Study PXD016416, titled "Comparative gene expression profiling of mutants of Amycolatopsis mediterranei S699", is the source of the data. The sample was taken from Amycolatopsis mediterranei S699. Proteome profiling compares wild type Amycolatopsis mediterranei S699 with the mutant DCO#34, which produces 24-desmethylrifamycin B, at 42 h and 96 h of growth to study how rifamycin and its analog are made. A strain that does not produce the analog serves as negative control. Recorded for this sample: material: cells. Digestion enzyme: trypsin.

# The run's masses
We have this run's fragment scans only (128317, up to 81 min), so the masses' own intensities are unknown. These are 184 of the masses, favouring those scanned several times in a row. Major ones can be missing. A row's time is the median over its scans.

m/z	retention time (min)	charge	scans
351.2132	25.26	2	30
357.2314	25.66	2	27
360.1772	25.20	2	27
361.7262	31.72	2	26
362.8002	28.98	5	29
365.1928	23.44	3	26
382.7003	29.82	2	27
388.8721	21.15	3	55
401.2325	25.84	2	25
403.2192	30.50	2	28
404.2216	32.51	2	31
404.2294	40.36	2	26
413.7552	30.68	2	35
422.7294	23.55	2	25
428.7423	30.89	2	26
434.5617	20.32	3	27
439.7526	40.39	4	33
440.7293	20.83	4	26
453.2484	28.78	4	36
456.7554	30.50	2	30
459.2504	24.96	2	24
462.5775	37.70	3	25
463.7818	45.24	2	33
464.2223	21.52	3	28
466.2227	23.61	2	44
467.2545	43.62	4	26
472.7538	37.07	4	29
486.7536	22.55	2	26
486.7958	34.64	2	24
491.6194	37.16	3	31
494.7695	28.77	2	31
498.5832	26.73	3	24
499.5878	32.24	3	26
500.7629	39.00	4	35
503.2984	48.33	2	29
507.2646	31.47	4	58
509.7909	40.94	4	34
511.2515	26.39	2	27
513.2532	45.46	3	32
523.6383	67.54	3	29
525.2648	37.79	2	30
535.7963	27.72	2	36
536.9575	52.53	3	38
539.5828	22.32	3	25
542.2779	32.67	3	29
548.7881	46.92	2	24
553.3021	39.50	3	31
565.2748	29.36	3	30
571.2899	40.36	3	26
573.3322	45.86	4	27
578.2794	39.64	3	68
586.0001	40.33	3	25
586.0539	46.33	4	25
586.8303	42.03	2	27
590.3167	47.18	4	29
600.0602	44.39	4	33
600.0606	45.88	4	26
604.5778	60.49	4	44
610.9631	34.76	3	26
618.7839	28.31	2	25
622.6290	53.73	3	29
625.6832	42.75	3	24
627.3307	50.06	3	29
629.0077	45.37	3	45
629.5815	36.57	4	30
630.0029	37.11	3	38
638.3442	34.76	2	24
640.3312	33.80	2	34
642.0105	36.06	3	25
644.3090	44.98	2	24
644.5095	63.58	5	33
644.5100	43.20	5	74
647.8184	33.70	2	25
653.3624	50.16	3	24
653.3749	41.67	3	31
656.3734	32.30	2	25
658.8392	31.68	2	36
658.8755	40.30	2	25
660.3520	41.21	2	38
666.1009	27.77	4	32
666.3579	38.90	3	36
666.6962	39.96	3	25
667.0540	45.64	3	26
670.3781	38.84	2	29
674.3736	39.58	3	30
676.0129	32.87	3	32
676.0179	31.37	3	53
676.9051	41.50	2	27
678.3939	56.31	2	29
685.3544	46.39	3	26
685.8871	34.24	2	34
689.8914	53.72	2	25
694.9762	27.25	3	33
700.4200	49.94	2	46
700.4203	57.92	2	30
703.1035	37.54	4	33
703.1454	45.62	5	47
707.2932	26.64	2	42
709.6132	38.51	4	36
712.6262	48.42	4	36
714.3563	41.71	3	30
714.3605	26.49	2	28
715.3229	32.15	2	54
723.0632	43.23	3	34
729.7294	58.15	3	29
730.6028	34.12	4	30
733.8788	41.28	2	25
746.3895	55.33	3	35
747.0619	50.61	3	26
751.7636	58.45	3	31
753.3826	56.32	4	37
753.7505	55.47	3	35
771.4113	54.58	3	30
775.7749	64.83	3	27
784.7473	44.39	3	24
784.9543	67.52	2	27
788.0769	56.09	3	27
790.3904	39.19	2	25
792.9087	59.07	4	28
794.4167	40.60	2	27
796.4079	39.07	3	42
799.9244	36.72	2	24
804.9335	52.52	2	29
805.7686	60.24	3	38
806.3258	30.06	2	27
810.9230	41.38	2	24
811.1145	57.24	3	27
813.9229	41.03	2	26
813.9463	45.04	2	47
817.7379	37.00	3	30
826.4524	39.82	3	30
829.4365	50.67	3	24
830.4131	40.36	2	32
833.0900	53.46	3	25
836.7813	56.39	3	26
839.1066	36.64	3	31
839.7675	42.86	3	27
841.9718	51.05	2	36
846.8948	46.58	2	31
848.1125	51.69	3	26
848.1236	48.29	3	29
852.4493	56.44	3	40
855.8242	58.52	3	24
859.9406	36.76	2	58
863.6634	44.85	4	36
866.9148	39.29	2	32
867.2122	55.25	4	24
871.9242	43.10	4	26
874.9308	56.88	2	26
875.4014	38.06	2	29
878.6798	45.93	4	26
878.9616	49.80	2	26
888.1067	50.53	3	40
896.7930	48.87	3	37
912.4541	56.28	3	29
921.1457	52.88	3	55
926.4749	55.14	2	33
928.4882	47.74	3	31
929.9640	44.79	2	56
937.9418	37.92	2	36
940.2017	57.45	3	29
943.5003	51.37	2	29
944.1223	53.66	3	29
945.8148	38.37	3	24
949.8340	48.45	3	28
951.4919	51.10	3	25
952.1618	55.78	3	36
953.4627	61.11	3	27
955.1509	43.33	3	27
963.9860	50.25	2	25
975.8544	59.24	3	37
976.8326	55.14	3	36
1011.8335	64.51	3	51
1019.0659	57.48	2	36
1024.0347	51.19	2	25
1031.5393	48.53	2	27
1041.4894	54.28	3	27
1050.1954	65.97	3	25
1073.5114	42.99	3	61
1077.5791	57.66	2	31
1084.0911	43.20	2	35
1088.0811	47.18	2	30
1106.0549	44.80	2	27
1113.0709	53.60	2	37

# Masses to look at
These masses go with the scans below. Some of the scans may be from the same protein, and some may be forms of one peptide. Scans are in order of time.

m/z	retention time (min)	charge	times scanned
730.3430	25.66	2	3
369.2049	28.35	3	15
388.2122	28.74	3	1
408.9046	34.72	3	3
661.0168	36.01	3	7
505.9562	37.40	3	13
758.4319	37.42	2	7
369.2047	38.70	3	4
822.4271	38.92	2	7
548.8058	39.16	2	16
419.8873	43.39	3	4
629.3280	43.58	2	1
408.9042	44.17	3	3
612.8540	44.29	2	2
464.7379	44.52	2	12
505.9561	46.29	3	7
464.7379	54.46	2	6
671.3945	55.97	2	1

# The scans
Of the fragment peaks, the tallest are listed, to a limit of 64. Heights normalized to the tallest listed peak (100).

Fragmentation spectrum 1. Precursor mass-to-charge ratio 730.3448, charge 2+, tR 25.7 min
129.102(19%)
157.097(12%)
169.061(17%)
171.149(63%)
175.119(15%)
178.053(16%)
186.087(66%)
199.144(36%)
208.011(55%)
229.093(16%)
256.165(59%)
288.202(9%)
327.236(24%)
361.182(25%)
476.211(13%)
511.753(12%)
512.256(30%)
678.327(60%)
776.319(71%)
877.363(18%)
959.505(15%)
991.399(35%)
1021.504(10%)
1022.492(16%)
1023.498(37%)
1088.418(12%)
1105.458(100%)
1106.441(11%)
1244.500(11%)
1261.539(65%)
Ranked matches:
- VVGVNNTGNEDGER (confidence 99%)
Fragment ions:
y10 1105.46
y7 776.32
y12 1261.54
a2 171.15
b3 256.17
b2 199.14
y9 991.40
y3 361.18
int(VG-CO) 129.10
y8 877.36
int(NN) 229.09
y1 175.12
y4 476.21
int(VG) 157.10
y10-NH3 1088.42
y12-NH3 1244.50

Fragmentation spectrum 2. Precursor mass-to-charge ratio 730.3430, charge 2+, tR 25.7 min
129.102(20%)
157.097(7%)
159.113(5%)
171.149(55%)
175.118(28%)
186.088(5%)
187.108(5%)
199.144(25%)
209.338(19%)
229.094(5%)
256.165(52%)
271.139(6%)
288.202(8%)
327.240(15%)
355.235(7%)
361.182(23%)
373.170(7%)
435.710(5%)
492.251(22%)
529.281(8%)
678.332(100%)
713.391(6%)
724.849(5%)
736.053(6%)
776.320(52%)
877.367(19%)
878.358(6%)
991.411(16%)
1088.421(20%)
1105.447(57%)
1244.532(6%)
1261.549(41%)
The same precursor as scan 1 and at about the same time. The peaks in common include scan 1's b3, y1, y3, y7, y8, y9, y10 and y12.
Ranked matches:
- VVGVNNTGNEDGER (confidence 99%)
Fragment ions:
y10 1105.45
a2 171.15
b3 256.17
y7 776.32
y12 1261.55
y1 175.12
b2 199.14
y3 361.18
y10-NH3 1088.42
int(VG-CO) 129.10
y8 877.37
y9 991.41
a4 327.24
b4 355.24
int(VG) 157.10
y12-NH3 1244.53
int(GVN) 271.14
int(NN) 229.09

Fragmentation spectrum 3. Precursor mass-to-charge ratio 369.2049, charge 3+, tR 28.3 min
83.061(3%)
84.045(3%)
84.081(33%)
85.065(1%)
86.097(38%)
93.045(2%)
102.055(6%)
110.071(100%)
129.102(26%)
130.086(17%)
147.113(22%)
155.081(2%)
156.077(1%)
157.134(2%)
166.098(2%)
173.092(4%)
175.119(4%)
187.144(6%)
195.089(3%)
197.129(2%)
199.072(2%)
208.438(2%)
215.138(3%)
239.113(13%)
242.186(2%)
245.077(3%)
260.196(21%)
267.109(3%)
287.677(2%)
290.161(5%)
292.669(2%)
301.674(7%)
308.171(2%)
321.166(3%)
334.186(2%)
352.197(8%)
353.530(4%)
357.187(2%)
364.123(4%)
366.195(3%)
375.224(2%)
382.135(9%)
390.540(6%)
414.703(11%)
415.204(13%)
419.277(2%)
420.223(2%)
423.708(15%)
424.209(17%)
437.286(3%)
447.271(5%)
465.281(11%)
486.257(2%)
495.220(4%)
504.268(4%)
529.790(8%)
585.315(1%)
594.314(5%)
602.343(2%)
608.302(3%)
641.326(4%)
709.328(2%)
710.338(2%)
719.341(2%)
Ranked matches:
- HTLLHEDLK (confidence 99%)
Fragment ions:
imm. H 110.07
imm. L/I 86.10
imm. K-NH3 84.08
y1-H2O 129.10
y1 147.11
y2 260.20
y1-NH3 130.09
b7 2+ 13C 424.21
b7 2+ 423.71
b2 239.11
b7-H2O 2+ 414.70
b4 465.28
int(HED) 382.14
b3 352.20
b5 2+ 301.67
int(TL-CO) 187.14
imm. E 102.06
b4-H2O 447.27
int(LHED) 495.22
y4 504.27
y5 641.33
int(HED-H2O) 364.12
b6 2+ 366.20
int(ED) 245.08
int(HE) 267.11
imm. E-H2O 84.05
int(TL) 215.14
a4 437.29
y5 2+ 321.17
y2-H2O 242.19
b6-H2O 2+ 357.19
b3-H2O 334.19
y3 375.22
b5-H2O 2+ 292.67
y4-H2O 486.26
int(TL-H2O) 197.13
b5 602.34

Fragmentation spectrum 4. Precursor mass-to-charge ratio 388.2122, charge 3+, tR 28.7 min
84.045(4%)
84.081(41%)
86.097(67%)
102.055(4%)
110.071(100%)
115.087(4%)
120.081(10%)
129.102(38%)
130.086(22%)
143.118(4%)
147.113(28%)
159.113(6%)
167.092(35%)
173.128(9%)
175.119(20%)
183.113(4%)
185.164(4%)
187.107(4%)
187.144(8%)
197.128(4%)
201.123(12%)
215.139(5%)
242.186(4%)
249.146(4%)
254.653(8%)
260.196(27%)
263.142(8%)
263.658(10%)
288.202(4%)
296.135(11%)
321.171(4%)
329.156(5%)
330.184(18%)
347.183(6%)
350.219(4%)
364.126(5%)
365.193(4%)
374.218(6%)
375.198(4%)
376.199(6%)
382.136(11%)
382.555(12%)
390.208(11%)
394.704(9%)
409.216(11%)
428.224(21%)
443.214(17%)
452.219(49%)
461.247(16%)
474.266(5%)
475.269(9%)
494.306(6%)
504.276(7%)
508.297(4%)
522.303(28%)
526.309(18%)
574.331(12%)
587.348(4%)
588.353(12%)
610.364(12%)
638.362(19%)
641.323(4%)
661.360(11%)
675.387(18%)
Relative to scan 3, the neutral mass is about 57.02 Da heavier. The peaks in common include scan 3's y1, y2 and y5. Moved by the same mass, divided by the ion's charge: that scan's b2 to 296.14, b3 to 409.22, b4 to 522.30, b5 2+ to 330.18, b6 2+ to 394.70.
Ranked matches:
- H[+57.0215]TLLHEDLK (confidence 60%)
- [+57.0215]-HTLLHEDLK (confidence 15%)
Fragment ions (top candidate):
imm. H 110.07
imm. L/I 86.10
b7 2+ 452.22
imm. K-NH3 84.08
y1-H2O 129.10
a1 167.09
y1 147.11
b4 522.30
y2 260.20
y1-NH3 130.09
b5 2+ 330.18
b7-H2O 2+ 443.21
int(HED) 382.14
b3 409.22
b2 296.14
b6 2+ 394.70
int(TL-CO) 187.14
a4 494.31
int(HED-H2O) 364.13
int(TL) 215.14
imm. E 102.06
y5 641.32
imm. E-H2O 84.05
int(TL-H2O) 197.13
y2-H2O 242.19

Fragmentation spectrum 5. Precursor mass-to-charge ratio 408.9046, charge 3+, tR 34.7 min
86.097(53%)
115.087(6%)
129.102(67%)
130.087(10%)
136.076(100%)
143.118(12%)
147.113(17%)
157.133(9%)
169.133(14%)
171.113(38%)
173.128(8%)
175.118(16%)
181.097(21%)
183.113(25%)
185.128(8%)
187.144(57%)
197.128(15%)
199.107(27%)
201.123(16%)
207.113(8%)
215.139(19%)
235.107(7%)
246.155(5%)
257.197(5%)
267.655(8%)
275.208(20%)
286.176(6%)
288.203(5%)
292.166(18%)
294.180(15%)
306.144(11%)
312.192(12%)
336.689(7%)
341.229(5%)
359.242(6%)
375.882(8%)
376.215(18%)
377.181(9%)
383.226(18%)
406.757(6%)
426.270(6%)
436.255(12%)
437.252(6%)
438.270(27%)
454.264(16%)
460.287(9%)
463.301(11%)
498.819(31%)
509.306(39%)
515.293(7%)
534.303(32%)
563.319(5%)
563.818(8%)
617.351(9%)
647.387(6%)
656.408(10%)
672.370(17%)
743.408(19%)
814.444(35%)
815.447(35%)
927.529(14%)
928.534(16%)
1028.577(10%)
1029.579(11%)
Ranked matches:
- VPTLAAYAYKK (confidence 99%)
Fragment ions:
imm. Y 136.08
y1-H2O 129.10
imm. L/I 86.10
y4 509.31
y7 13C 815.45
y7 814.44
y3 438.27
y2 275.21
y6 743.41
int(PTLA) 383.23
y5 672.37
y1 147.11
int(PTLAA) 454.26
y8 13C 928.53
int(PTL-H2O) 294.18
b2 197.13
y8 927.53
a2 169.13
int(PTL) 312.19
int(AAY) 306.14
y9 13C 1029.58
y9 1028.58
y1-NH3 130.09
int(AAYA) 377.18
y10 3+ 375.88
y5 2+ 336.69
int(TLA) 286.18
y10 2+ 563.32
y2-H2O 257.20

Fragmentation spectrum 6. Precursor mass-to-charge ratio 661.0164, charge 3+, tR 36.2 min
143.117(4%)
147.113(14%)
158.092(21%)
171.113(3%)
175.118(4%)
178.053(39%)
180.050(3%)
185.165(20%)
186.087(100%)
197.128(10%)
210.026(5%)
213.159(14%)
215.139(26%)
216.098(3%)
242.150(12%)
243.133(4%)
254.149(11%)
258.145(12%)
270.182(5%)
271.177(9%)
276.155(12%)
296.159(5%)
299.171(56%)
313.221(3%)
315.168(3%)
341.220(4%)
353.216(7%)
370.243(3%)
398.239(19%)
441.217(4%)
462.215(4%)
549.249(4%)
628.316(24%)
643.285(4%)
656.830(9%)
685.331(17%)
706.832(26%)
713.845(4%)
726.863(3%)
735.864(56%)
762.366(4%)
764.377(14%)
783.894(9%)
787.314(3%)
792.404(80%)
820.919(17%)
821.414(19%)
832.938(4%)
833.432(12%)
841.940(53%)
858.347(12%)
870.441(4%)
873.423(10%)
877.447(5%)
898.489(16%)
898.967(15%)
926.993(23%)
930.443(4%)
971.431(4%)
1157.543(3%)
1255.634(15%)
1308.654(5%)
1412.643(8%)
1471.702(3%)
Ranked matches: no peptide assigned

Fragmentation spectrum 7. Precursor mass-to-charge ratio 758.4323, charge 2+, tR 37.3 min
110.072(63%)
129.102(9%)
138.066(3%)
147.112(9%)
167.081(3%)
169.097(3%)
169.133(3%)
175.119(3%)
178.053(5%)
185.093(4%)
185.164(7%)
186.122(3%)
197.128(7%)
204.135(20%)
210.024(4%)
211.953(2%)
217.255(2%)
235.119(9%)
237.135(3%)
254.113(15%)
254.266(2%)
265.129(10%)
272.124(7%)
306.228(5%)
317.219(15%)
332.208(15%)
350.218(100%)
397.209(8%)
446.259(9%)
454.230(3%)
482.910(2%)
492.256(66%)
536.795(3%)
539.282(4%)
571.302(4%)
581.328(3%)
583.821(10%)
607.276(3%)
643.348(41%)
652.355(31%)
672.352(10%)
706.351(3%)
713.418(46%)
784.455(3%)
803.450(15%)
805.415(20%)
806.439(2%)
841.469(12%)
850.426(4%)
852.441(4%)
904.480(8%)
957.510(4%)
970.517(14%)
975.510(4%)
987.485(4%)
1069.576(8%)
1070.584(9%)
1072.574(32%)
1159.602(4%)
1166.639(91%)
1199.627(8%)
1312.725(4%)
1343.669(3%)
Ranked matches:
- IVHPVEGAPGIELGK (confidence 99%)
Fragment ions:
b3 350.22
y12 1166.64
imm. H 110.07
y7 713.42
y13-H2O 2+ 643.35
y13 2+ 652.36
y2 204.14
b8 803.45
b3-H2O 332.21
y3 317.22
y10 970.52
y9 841.47
y12 2+ 583.82
y1-H2O 129.10
y4 446.26
y1 147.11
b11 1070.58
int(HP) 235.12
b12 1199.63
y11 1069.58
int(PGIE) 397.21
int(PV) 197.13
a2 185.16
b10 957.51
b13 1312.73
int(AP) 169.10
int(PV-CO) 169.13
y8 784.46
y2-H2O 186.12
int(VH) 237.14
int(PVEGA) 454.23
Apparently also in the isolation window: ATPSSPAVVVDPGYR (2+), giving y1 175.12, y4 492.26, y6 706.35, y7 805.42, y10 1072.57, y11 1159.60

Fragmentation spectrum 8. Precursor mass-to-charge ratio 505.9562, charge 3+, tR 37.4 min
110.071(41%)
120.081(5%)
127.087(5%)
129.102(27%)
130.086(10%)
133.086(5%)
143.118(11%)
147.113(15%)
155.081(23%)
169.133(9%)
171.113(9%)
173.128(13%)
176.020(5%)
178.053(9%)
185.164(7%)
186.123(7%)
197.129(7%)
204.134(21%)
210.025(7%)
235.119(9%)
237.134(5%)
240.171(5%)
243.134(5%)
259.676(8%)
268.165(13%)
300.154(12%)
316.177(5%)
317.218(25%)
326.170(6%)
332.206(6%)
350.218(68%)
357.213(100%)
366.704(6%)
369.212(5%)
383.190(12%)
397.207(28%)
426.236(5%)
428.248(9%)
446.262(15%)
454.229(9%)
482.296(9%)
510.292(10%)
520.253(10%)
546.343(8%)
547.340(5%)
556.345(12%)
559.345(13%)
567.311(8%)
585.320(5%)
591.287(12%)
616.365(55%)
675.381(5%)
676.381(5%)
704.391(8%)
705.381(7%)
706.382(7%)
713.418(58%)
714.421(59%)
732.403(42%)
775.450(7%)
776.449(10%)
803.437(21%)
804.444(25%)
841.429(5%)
Same neutral mass as scan 7, at another charge and at about the same time. The peaks in common include that scan's b3, b8, y1, y2, y3, y4 and y7.
Ranked matches:
- IVHPVEGAPGIELGK (confidence 99%)
Fragment ions:
y7 2+ 357.21
b3 350.22
y7 713.42
y6 616.37
b7 732.40
imm. H 110.07
int(PGIE) 397.21
y1-H2O 129.10
y3 317.22
int(PG) 155.08
y2 204.13
b8 803.44
y1 147.11
y4 446.26
int(PGI) 268.17
y5 559.35
int(GIE) 300.15
int(PVEG) 383.19
int(GI-CO) 143.12
int(PGIEL) 510.29
y1-NH3 130.09
int(PVEGA) 454.23
int(PV-CO) 169.13
int(HP) 235.12
y4-H2O 428.25
int(GI) 171.11
b5 546.34
int(PGIELG) 567.31
y2-H2O 186.12
a8 775.45
a2 185.16
int(PV) 197.13
b3-H2O 332.21
int(PVE) 326.17
b7 2+ 366.70
int(PG-CO) 127.09
b6 675.38
int(IE) 243.13
int(VH) 237.13

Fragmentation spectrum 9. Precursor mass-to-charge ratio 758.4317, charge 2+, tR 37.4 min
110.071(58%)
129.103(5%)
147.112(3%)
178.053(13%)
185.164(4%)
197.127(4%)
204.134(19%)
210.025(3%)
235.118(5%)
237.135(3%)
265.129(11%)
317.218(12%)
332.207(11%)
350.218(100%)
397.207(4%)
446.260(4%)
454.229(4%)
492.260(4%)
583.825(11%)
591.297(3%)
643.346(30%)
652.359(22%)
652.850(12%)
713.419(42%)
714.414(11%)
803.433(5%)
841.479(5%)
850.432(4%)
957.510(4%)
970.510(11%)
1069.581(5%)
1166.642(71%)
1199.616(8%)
Same precursor as scan 7 and at about the same time. Shared peaks include scan 7's y4, y7, y9, y10, y11, y12, y12 2+ and y13 2+.
Ranked matches:
- IVHPVEGAPGIELGK (confidence 99%)
Fragment ions:
b3 350.22
y12 1166.64
imm. H 110.07
y7 713.42
y13-H2O 2+ 643.35
y13 2+ 652.36
y2 204.13
y3 317.22
y12 2+ 583.83
b3-H2O 332.21
y10 970.51
y11 1069.58
b8 803.43
y9 841.48
int(HP) 235.12
y1-H2O 129.10
y4 446.26
a2 185.16
int(PVEGA) 454.23
int(PGIE) 397.21
int(PV) 197.13
b10 957.51
y1 147.11
int(VH) 237.14

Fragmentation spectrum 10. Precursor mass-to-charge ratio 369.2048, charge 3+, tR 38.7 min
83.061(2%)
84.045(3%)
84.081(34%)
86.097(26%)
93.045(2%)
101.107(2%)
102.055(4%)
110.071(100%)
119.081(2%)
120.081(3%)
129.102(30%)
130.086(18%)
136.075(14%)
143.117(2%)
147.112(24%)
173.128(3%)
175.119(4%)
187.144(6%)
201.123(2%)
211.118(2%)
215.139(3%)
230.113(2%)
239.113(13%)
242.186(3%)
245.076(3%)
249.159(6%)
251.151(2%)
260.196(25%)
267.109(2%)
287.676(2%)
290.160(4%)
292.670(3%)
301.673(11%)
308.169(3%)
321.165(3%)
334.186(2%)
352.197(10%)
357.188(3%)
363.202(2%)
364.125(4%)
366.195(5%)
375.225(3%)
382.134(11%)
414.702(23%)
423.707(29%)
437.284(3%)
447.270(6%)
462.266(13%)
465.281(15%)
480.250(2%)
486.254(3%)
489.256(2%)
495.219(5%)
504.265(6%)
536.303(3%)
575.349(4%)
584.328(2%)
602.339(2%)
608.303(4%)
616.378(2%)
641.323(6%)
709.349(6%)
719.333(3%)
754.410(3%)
Same precursor as scan 3, but 10 min later. Recurring here: scan 3's b6 2+, b7 2+, y1, y2, y3, y4, y5 and y5 2+.
Ranked matches:
- HTLLHEDLK (confidence 99%)
Fragment ions:
imm. H 110.07
imm. K-NH3 84.08
y1-H2O 129.10
b7 2+ 423.71
imm. L/I 86.10
y2 260.20
y1 147.11
b7-H2O 2+ 414.70
y1-NH3 130.09
b4 465.28
b2 239.11
int(HED) 382.13
b5 2+ 301.67
b3 352.20
y4 504.27
b4-H2O 447.27
int(TL-CO) 187.14
y5 641.32
b6 2+ 366.20
int(LHED) 495.22
int(HED-H2O) 364.13
imm. E 102.06
int(ED) 245.08
y5 2+ 321.17
b5-H2O 2+ 292.67
imm. E-H2O 84.05
y2-H2O 242.19
b6-H2O 2+ 357.19
y3 375.23
y6 754.41
y4-H2O 486.25
int(TL) 215.14
a4 437.28
precursor-H2O 3+ 363.20
b5-H2O 584.33
b3-H2O 334.19
int(HE) 267.11
b8 2+ 480.25
imm. K 101.11
a2 211.12
b5 602.34
int(LH) 251.15

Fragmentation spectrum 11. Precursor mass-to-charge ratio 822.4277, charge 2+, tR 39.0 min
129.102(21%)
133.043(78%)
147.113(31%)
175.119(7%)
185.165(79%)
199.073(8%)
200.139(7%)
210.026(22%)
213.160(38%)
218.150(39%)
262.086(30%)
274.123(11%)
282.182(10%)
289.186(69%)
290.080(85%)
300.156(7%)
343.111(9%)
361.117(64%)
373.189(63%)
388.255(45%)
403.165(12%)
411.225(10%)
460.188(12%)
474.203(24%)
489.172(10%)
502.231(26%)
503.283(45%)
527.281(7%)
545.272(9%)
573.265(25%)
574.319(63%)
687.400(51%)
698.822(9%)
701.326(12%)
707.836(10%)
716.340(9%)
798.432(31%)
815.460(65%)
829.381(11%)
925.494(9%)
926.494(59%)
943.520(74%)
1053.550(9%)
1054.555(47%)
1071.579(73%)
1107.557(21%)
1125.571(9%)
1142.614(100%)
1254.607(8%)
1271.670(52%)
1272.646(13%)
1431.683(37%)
Ranked matches: no peptide assigned

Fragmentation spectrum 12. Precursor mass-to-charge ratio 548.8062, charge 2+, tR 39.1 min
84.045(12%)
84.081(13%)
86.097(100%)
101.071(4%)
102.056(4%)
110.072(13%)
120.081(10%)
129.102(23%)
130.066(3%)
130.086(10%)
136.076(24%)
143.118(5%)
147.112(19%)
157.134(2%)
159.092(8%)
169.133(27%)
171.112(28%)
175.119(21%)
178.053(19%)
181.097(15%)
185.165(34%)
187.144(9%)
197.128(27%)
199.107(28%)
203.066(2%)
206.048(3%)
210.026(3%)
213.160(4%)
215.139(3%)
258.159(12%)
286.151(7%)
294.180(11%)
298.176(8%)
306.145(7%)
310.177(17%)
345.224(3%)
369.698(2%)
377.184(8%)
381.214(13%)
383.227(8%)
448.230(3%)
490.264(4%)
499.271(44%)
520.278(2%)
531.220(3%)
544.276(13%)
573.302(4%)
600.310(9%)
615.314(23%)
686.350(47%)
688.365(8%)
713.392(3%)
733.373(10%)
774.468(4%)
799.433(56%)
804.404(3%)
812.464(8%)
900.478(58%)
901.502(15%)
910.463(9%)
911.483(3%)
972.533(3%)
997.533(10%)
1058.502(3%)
Relative to scan 5, the neutral mass is about 128.09 Da lighter. Recurring here: scan 5's b2 and y1. Moved by the same mass: that scan's y3 to 310.18 (y2 here), y4 to 381.21 (y3 here), y5 to 544.28 (y4 here), y6 to 615.31 (y5 here), y7 to 686.35 (y6 here).
Ranked matches:
- VPTLAAYAYK (confidence 99%)
Fragment ions:
imm. L/I 86.10
y8 900.48
y7 799.43
y6 686.35
y9 2+ 499.27
int(PT) 199.11
int(PT-CO) 171.11
a2 169.13
b2 197.13
imm. Y 136.08
y1-H2O 129.10
y5 615.31
y1 147.11
y2 310.18
int(PT-H2O) 181.10
y4 544.28
imm. K-NH3 84.08
y3 381.21
y9 997.53
y1-NH3 130.09
int(TL-CO) 187.14
int(PTLA) 383.23
int(AAYA) 377.18
b3 298.18
int(AAY) 306.15
y9-H2O 2+ 490.26
int(TL) 215.14

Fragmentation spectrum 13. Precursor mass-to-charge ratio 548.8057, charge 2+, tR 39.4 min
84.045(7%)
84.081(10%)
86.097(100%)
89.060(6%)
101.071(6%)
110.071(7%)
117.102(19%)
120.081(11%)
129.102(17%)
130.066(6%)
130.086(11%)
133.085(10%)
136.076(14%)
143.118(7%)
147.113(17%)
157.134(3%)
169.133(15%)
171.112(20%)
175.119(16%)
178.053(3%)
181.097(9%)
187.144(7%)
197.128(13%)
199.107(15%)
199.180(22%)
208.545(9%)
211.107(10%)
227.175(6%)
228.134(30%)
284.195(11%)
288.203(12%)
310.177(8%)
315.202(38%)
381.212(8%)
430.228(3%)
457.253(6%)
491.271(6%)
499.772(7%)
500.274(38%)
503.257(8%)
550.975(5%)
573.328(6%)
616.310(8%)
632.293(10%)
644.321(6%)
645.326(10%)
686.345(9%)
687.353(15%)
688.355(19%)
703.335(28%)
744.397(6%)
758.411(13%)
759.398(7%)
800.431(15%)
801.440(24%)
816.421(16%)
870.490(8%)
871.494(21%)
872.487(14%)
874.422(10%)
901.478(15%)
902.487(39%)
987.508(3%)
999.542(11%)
The same precursor as scan 12 and at about the same time. Recurring here: scan 12's b2, y1, y2, y3 and y6.
Ranked matches:
- VPTLAAYAYK (confidence 99%)
Fragment ions:
imm. L/I 86.10
y1-H2O 129.10
y1 147.11
a2 169.13
imm. Y 136.08
b2 197.13
y1-NH3 130.09
imm. K-NH3 84.08
y6 686.35
y2 310.18
y3 381.21

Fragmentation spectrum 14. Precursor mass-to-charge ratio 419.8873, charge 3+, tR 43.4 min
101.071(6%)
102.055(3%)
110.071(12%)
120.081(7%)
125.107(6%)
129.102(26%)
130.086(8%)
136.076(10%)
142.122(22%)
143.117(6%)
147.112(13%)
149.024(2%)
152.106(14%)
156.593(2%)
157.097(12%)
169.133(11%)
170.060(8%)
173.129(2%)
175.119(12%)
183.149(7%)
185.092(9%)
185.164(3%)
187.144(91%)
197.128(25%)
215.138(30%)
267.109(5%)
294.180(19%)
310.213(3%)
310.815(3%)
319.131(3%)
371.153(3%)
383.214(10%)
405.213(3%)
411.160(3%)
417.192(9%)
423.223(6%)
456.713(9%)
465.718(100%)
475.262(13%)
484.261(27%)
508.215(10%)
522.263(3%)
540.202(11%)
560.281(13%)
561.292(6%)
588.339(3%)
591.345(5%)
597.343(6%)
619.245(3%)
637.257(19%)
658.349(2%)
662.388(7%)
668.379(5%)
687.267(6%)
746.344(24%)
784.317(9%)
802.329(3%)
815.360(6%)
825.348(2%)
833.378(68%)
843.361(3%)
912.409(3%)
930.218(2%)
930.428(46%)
Ranked matches:
- LTLPSGEHEFK (confidence 99%)
Fragment ions:
y8 2+ 465.72
a2 187.14
y7 833.38
y8 930.43
b2 215.14
y1-H2O 129.10
b2-H2O 197.13
y6 746.34
int(PSGEHE) 637.26
y2 294.18
y4 560.28
y1 147.11
imm. H 110.07
int(PS-CO) 157.10
int(PSGEH) 508.22
y8-H2O 2+ 456.71
y7 2+ 417.19
int(PS) 185.09
y1-NH3 130.09
imm. F 120.08
y3 423.22
y7-H2O 815.36
int(EH) 267.11
b3-H2O 310.21
y8 3+ 310.82
imm. E 102.06
y9 2+ 522.26
int(PSGE) 371.15
y3-H2O 405.21
int(SGEH) 411.16
Apparently also in the isolation window: KLVSYALTAHR (3+), giving y1 175.12, y3 383.21, y4 484.26, b5 591.35, y5 597.34, b6 662.39, y6 668.38

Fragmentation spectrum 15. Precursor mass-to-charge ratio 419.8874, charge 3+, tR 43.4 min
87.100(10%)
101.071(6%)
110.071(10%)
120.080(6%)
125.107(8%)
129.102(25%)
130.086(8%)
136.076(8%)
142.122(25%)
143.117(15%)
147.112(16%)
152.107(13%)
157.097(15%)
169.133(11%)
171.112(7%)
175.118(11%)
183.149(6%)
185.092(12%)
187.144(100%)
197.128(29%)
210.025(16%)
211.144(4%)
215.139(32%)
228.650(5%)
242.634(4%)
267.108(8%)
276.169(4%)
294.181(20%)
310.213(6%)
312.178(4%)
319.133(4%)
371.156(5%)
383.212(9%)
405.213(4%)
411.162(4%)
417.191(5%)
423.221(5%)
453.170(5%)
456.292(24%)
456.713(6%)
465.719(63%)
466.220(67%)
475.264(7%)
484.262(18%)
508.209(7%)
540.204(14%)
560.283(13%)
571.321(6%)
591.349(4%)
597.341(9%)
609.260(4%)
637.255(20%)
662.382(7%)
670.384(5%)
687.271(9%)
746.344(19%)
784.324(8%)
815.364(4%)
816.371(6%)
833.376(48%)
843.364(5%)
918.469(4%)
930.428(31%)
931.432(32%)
Same precursor as scan 14 and at about the same time. Recurring here: that scan's y2, y3, y4, y6, y7, y7 2+, y8 and y8 2+.
Ranked matches:
- LTLPSGEHEFK (confidence 99%)
Fragment ions:
a2 187.14
y8 2+ 13C 466.22
y8 2+ 465.72
y7 833.38
y8 13C 931.43
b2 215.14
y8 930.43
b2-H2O 197.13
y1-H2O 129.10
int(PSGEHE) 637.26
y2 294.18
y6 746.34
y1 147.11
int(PS-CO) 157.10
y4 560.28
int(PS) 185.09
imm. H 110.07
y1-NH3 130.09
int(EH) 267.11
imm. F 120.08
int(LP-CO) 183.15
y8-H2O 2+ 456.71
b3-H2O 310.21
int(GEHE) 453.17
y7 2+ 417.19
y3 423.22
int(PSGE) 371.16
int(SGEH) 411.16
y7-H2O 815.36
y2-H2O 276.17
int(LP) 211.14
y3-H2O 405.21
Apparently also in the isolation window: KLVSYALTAHR (3+), giving y1 175.12, y2 312.18, y3 383.21, y4 484.26, b5 591.35, y5 597.34, b6 662.38

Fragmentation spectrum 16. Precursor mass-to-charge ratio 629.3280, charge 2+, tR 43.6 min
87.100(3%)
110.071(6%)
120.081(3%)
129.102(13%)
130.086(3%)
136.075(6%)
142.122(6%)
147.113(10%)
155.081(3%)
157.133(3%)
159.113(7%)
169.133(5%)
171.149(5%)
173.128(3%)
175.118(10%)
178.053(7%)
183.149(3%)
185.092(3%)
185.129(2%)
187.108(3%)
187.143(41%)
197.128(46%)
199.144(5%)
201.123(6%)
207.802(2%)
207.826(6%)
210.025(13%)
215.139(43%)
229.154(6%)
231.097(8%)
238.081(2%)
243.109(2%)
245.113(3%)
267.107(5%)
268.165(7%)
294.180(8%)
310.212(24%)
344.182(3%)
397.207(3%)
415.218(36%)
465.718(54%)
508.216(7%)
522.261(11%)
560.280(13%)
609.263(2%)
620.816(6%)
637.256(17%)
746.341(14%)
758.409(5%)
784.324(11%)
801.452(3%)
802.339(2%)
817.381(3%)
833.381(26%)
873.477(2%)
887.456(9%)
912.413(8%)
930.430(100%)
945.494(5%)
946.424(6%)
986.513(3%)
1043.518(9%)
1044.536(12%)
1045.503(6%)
The same neutral mass as scan 15, at another charge and at about the same time. Shared peaks include scan 15's b2, y1, y2, y4, y6, y7, y8 and y8 2+.
Ranked matches:
- LTLPSGEHEFK (confidence 99%)
Fragment ions:
y8 930.43
y8 2+ 465.72
b2-H2O 197.13
b2 215.14
a2 187.14
y7 833.38
b3-H2O 310.21
int(PSGEHE) 637.26
y6 746.34
y4 560.28
y1-H2O 129.10
y9 2+ 522.26
y1 147.11
y9 1043.52
y2 294.18
y8-H2O 912.41
int(PSGEH) 508.22
imm. H 110.07
precursor-NH3 2+ 620.82
int(EH) 267.11
y1-NH3 130.09
int(PS) 185.09
imm. F 120.08

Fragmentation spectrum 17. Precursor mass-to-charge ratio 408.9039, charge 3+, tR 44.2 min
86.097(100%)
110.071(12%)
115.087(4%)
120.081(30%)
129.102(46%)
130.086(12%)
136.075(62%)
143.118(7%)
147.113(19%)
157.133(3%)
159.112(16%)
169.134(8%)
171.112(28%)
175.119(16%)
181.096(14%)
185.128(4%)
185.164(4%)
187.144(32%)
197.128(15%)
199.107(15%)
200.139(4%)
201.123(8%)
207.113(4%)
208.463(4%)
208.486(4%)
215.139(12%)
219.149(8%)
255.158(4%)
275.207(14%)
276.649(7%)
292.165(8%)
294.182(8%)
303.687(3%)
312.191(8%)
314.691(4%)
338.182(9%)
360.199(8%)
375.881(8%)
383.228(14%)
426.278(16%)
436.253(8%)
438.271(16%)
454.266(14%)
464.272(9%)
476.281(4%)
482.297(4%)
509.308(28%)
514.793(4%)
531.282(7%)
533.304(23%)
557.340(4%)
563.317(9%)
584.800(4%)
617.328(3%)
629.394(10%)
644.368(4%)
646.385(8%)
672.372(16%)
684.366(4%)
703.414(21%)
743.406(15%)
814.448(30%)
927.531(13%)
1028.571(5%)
Same precursor as scan 5, but 9 min later. Shared peaks include that scan's y4, y5, y6, y7, y8, y9, y10 2+ and y10 3+.
Ranked matches:
- VPTLAAYAYKK (confidence 99%)
Fragment ions:
imm. L/I 86.10
imm. Y 136.08
y1-H2O 129.10
int(TL-CO) 187.14
y7 814.45
y4 509.31
int(PT-CO) 171.11
y1 147.11
y3 438.27
y5 672.37
y6 743.41
b2 197.13
int(PT) 199.11
int(PT-H2O) 181.10
int(PTLAA) 454.27
y2 275.21
int(PTLA) 383.23
y8 927.53
int(TL) 215.14
y1-NH3 130.09
y10 2+ 563.32
y8 2+ 464.27
y10 3+ 375.88
int(PTL-H2O) 294.18
int(PTL) 312.19
a2 169.13
int(YK) 292.17
b10-NH3 2+ 531.28
y9 1028.57
y4 2+ 255.16
y9 2+ 514.79
int(LA) 185.13
b5 482.30
int(PTLAAY) 617.33
int(LA-CO) 157.13

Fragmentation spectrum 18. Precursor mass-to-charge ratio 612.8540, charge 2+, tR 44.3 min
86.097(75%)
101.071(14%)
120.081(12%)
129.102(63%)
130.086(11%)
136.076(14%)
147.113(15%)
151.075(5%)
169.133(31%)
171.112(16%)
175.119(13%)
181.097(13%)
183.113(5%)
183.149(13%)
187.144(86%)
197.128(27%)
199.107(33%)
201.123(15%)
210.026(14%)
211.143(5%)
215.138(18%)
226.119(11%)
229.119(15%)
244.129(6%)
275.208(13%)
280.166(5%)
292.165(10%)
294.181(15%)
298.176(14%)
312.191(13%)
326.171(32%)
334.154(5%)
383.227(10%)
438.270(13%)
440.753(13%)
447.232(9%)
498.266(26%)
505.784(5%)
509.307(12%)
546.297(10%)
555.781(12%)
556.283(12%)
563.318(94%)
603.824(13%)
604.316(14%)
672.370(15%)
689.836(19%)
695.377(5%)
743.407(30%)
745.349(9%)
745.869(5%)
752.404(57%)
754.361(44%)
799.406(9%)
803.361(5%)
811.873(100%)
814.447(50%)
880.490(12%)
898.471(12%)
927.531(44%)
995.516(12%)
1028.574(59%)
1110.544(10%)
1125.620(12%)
Same neutral mass as scan 5, in a different charge state, but 10 min later. The peaks in common include scan 5's y3, y4, y5, y6, y7, y8, y9 and y10 2+.
Ranked matches:
- VPTLAAYAYKK (confidence 99%)
Fragment ions:
y10 2+ 563.32
imm. L/I 86.10
y1-H2O 129.10
y9 1028.57
y7 814.45
y8 927.53
a2 169.13
y6 743.41
b2 197.13
y1 147.11
y5 672.37
int(PTL-H2O) 294.18
imm. Y 136.08
b3 298.18
y2 275.21
y3 438.27
int(PTL) 312.19
y10 1125.62
y4 509.31
y1-NH3 130.09
int(PTLA) 383.23
y9-H2O 2+ 505.78
b3-H2O 280.17

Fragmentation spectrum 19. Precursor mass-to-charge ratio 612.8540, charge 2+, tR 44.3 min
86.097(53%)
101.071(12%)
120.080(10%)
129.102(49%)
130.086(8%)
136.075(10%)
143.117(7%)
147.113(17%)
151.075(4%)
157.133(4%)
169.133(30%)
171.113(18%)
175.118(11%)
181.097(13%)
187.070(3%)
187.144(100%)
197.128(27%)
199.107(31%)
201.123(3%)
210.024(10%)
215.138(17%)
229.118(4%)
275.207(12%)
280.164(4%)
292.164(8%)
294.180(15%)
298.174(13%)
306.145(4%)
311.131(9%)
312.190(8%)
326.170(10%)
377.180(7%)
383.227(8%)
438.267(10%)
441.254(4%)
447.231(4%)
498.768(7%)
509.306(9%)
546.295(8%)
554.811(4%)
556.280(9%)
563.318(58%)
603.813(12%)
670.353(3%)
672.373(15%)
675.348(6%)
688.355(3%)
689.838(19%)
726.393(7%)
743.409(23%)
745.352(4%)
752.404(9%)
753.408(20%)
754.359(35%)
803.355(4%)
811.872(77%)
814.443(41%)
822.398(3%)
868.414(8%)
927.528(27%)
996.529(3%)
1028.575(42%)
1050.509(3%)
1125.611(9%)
The same precursor as scan 18 and at about the same time. Shared peaks include scan 18's y3, y4, y5, y6, y7, y8, y9 and y10 2+.
Ranked matches:
- VPTLAAYAYKK (confidence 99%)
Fragment ions:
int(TL-CO) 187.14
y10 2+ 563.32
imm. L/I 86.10
y1-H2O 129.10
y9 1028.58
y7 814.44
int(PT) 199.11
a2 169.13
y8 927.53
b2 197.13
y6 743.41
int(PT-CO) 171.11
int(TL) 215.14
y1 147.11
int(PTL-H2O) 294.18
y5 672.37
int(PT-H2O) 181.10
b3 298.17
y2 275.21
imm. Y 136.08
y3 438.27
y4 509.31
int(YK) 292.16
int(PTLA) 383.23
y1-NH3 130.09
int(PTL) 312.19
int(AAYA) 377.18
y10-NH3 2+ 554.81
int(AAY) 306.15
b3-H2O 280.16

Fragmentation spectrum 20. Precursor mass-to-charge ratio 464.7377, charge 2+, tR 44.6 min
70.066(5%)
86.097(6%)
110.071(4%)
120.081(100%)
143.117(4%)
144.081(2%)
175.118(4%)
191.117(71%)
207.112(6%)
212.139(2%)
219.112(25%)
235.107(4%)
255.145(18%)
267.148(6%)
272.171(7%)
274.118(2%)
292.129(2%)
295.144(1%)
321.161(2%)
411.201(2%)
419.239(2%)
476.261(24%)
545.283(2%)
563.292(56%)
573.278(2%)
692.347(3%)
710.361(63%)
Ranked matches:
- AFFSGFPR (confidence 99%)
Fragment ions:
imm. F 120.08
a2 191.12
y6 710.36
y5 563.29
b2 219.11
y4 476.26
y2-NH3 255.15
y2 272.17
int(FF-CO) 267.15
int(FS-CO) 207.11
imm. P 70.07
int(FS) 235.11
y1 175.12
y6-H2O 692.35
y3 419.24
y5-H2O 545.28
int(FSG-H2O) 274.12
int(FSG) 292.13
int(FF) 295.14

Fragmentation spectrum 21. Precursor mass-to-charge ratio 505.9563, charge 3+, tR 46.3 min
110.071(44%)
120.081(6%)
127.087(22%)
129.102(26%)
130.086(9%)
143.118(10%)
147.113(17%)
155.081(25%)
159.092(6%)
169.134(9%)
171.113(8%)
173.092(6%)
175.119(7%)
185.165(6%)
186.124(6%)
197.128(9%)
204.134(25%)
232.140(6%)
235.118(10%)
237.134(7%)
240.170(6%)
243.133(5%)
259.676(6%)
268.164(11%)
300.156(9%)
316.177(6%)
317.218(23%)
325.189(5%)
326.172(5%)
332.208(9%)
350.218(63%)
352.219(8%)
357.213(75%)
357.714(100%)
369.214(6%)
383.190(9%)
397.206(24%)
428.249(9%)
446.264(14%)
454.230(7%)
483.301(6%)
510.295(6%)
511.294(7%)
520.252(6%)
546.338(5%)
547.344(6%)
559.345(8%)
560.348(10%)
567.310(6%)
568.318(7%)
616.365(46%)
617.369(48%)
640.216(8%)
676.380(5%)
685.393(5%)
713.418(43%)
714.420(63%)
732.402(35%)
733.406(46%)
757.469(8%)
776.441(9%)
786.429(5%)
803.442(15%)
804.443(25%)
Same precursor as scan 8, but 9 min later. Recurring here: that scan's y1, y2, y3, y4, y5, y6, y7 and y7 2+.
Ranked matches:
- IVHPVEGAPGIELGK (confidence 99%)
Fragment ions:
y7 2+ 357.21
b3 350.22
y6 616.37
imm. H 110.07
y7 713.42
b7 732.40
y1-H2O 129.10
y2 204.13
int(PG) 155.08
int(PGIE) 397.21
y3 317.22
int(PG-CO) 127.09
y1 147.11
b8 803.44
y4 446.26
int(PGI) 268.16
int(GI-CO) 143.12
int(HP) 235.12
int(GIE) 300.16
y4-H2O 428.25
int(PVEG) 383.19
y1-NH3 130.09
int(PV-CO) 169.13
b3-H2O 332.21
int(PV) 197.13
y5 559.35
int(GI) 171.11
int(PVEGA) 454.23
int(VH) 237.13
int(PGIEL) 510.30
y2-H2O 186.12
a2 185.17
int(PGIELG) 567.31
int(PVE) 326.17
b5 546.34
int(IE) 243.13

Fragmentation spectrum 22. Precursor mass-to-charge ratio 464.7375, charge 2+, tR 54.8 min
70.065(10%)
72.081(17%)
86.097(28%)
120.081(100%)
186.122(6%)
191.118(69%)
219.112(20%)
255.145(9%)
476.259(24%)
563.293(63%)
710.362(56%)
Same precursor as scan 20, but 10 min later. The peaks in common include that scan's b2, y4, y5 and y6.
Ranked matches:
- AFFSGFPR (confidence 90%)
Fragment ions:
imm. F 120.08
a2 191.12
y5 563.29
y6 710.36
y4 476.26
b2 219.11
imm. P 70.07
y2-NH3 255.15

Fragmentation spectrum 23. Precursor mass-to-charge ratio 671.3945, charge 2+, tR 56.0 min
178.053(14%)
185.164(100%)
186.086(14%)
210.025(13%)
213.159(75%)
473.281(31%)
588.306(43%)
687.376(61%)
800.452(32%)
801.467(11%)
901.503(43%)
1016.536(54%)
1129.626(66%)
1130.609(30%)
Ranked matches:
- LVLDTLVDAGVAR (confidence 90%)
Fragment ions:
a2 185.16
b2 213.16
y11 1129.63
y7 687.38
y10 1016.54
y6 588.31
y9 901.50
y8 800.45
y5 473.28

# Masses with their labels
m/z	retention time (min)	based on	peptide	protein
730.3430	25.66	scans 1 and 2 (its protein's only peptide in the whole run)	VVGVNNTGNEDGER	Serine protease (A0A9R0P6W6) (rests on one peptide)
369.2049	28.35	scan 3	HTLLHEDLK	Citrate synthase (A0A9R0P6E0)
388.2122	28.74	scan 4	H[+57.0215]TLLHEDLK (uncertain)	Citrate synthase (A0A9R0P6E0), if the peptide is right
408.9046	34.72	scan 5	VPTLAAYAYKK	Citrate synthase (A0A9R0P6E0)
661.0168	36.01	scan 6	no label	-
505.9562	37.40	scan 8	IVHPVEGAPGIELGK	Citrate synthase (A0A9R0P6E0)
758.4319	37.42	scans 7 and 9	IVHPVEGAPGIELGK	Citrate synthase (A0A9R0P6E0)
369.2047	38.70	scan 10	HTLLHEDLK	Citrate synthase (A0A9R0P6E0)
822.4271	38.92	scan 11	no label	-
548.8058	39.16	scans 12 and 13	VPTLAAYAYK	Citrate synthase (A0A9R0P6E0)
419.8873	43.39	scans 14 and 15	LTLPSGEHEFK	Citrate synthase (A0A9R0P6E0)
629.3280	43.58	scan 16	LTLPSGEHEFK	Citrate synthase (A0A9R0P6E0)
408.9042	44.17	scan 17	VPTLAAYAYKK	Citrate synthase (A0A9R0P6E0)
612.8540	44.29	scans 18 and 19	VPTLAAYAYKK	Citrate synthase (A0A9R0P6E0)
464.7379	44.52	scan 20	AFFSGFPR	Citrate synthase (A0A9R0P6E0)
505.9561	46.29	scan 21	IVHPVEGAPGIELGK	Citrate synthase (A0A9R0P6E0)
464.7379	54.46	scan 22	AFFSGFPR	Citrate synthase (A0A9R0P6E0)
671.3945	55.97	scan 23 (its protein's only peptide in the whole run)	LVLDTLVDAGVAR	Smu12A (A0A9R0P5K8) (rests on one peptide)

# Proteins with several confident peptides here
- Scans 3, 5, 7, 8, 9, 10, 12, 13, 14, 15, 16, 17, 18, 19, 20, 21 and 22: 6 peptides of Citrate synthase (RAM_43260, A0A9R0P6E0). These scans cover residues 17-42, 120-136 and 178-188 of its 438 residues. Scan 4 may belong here too.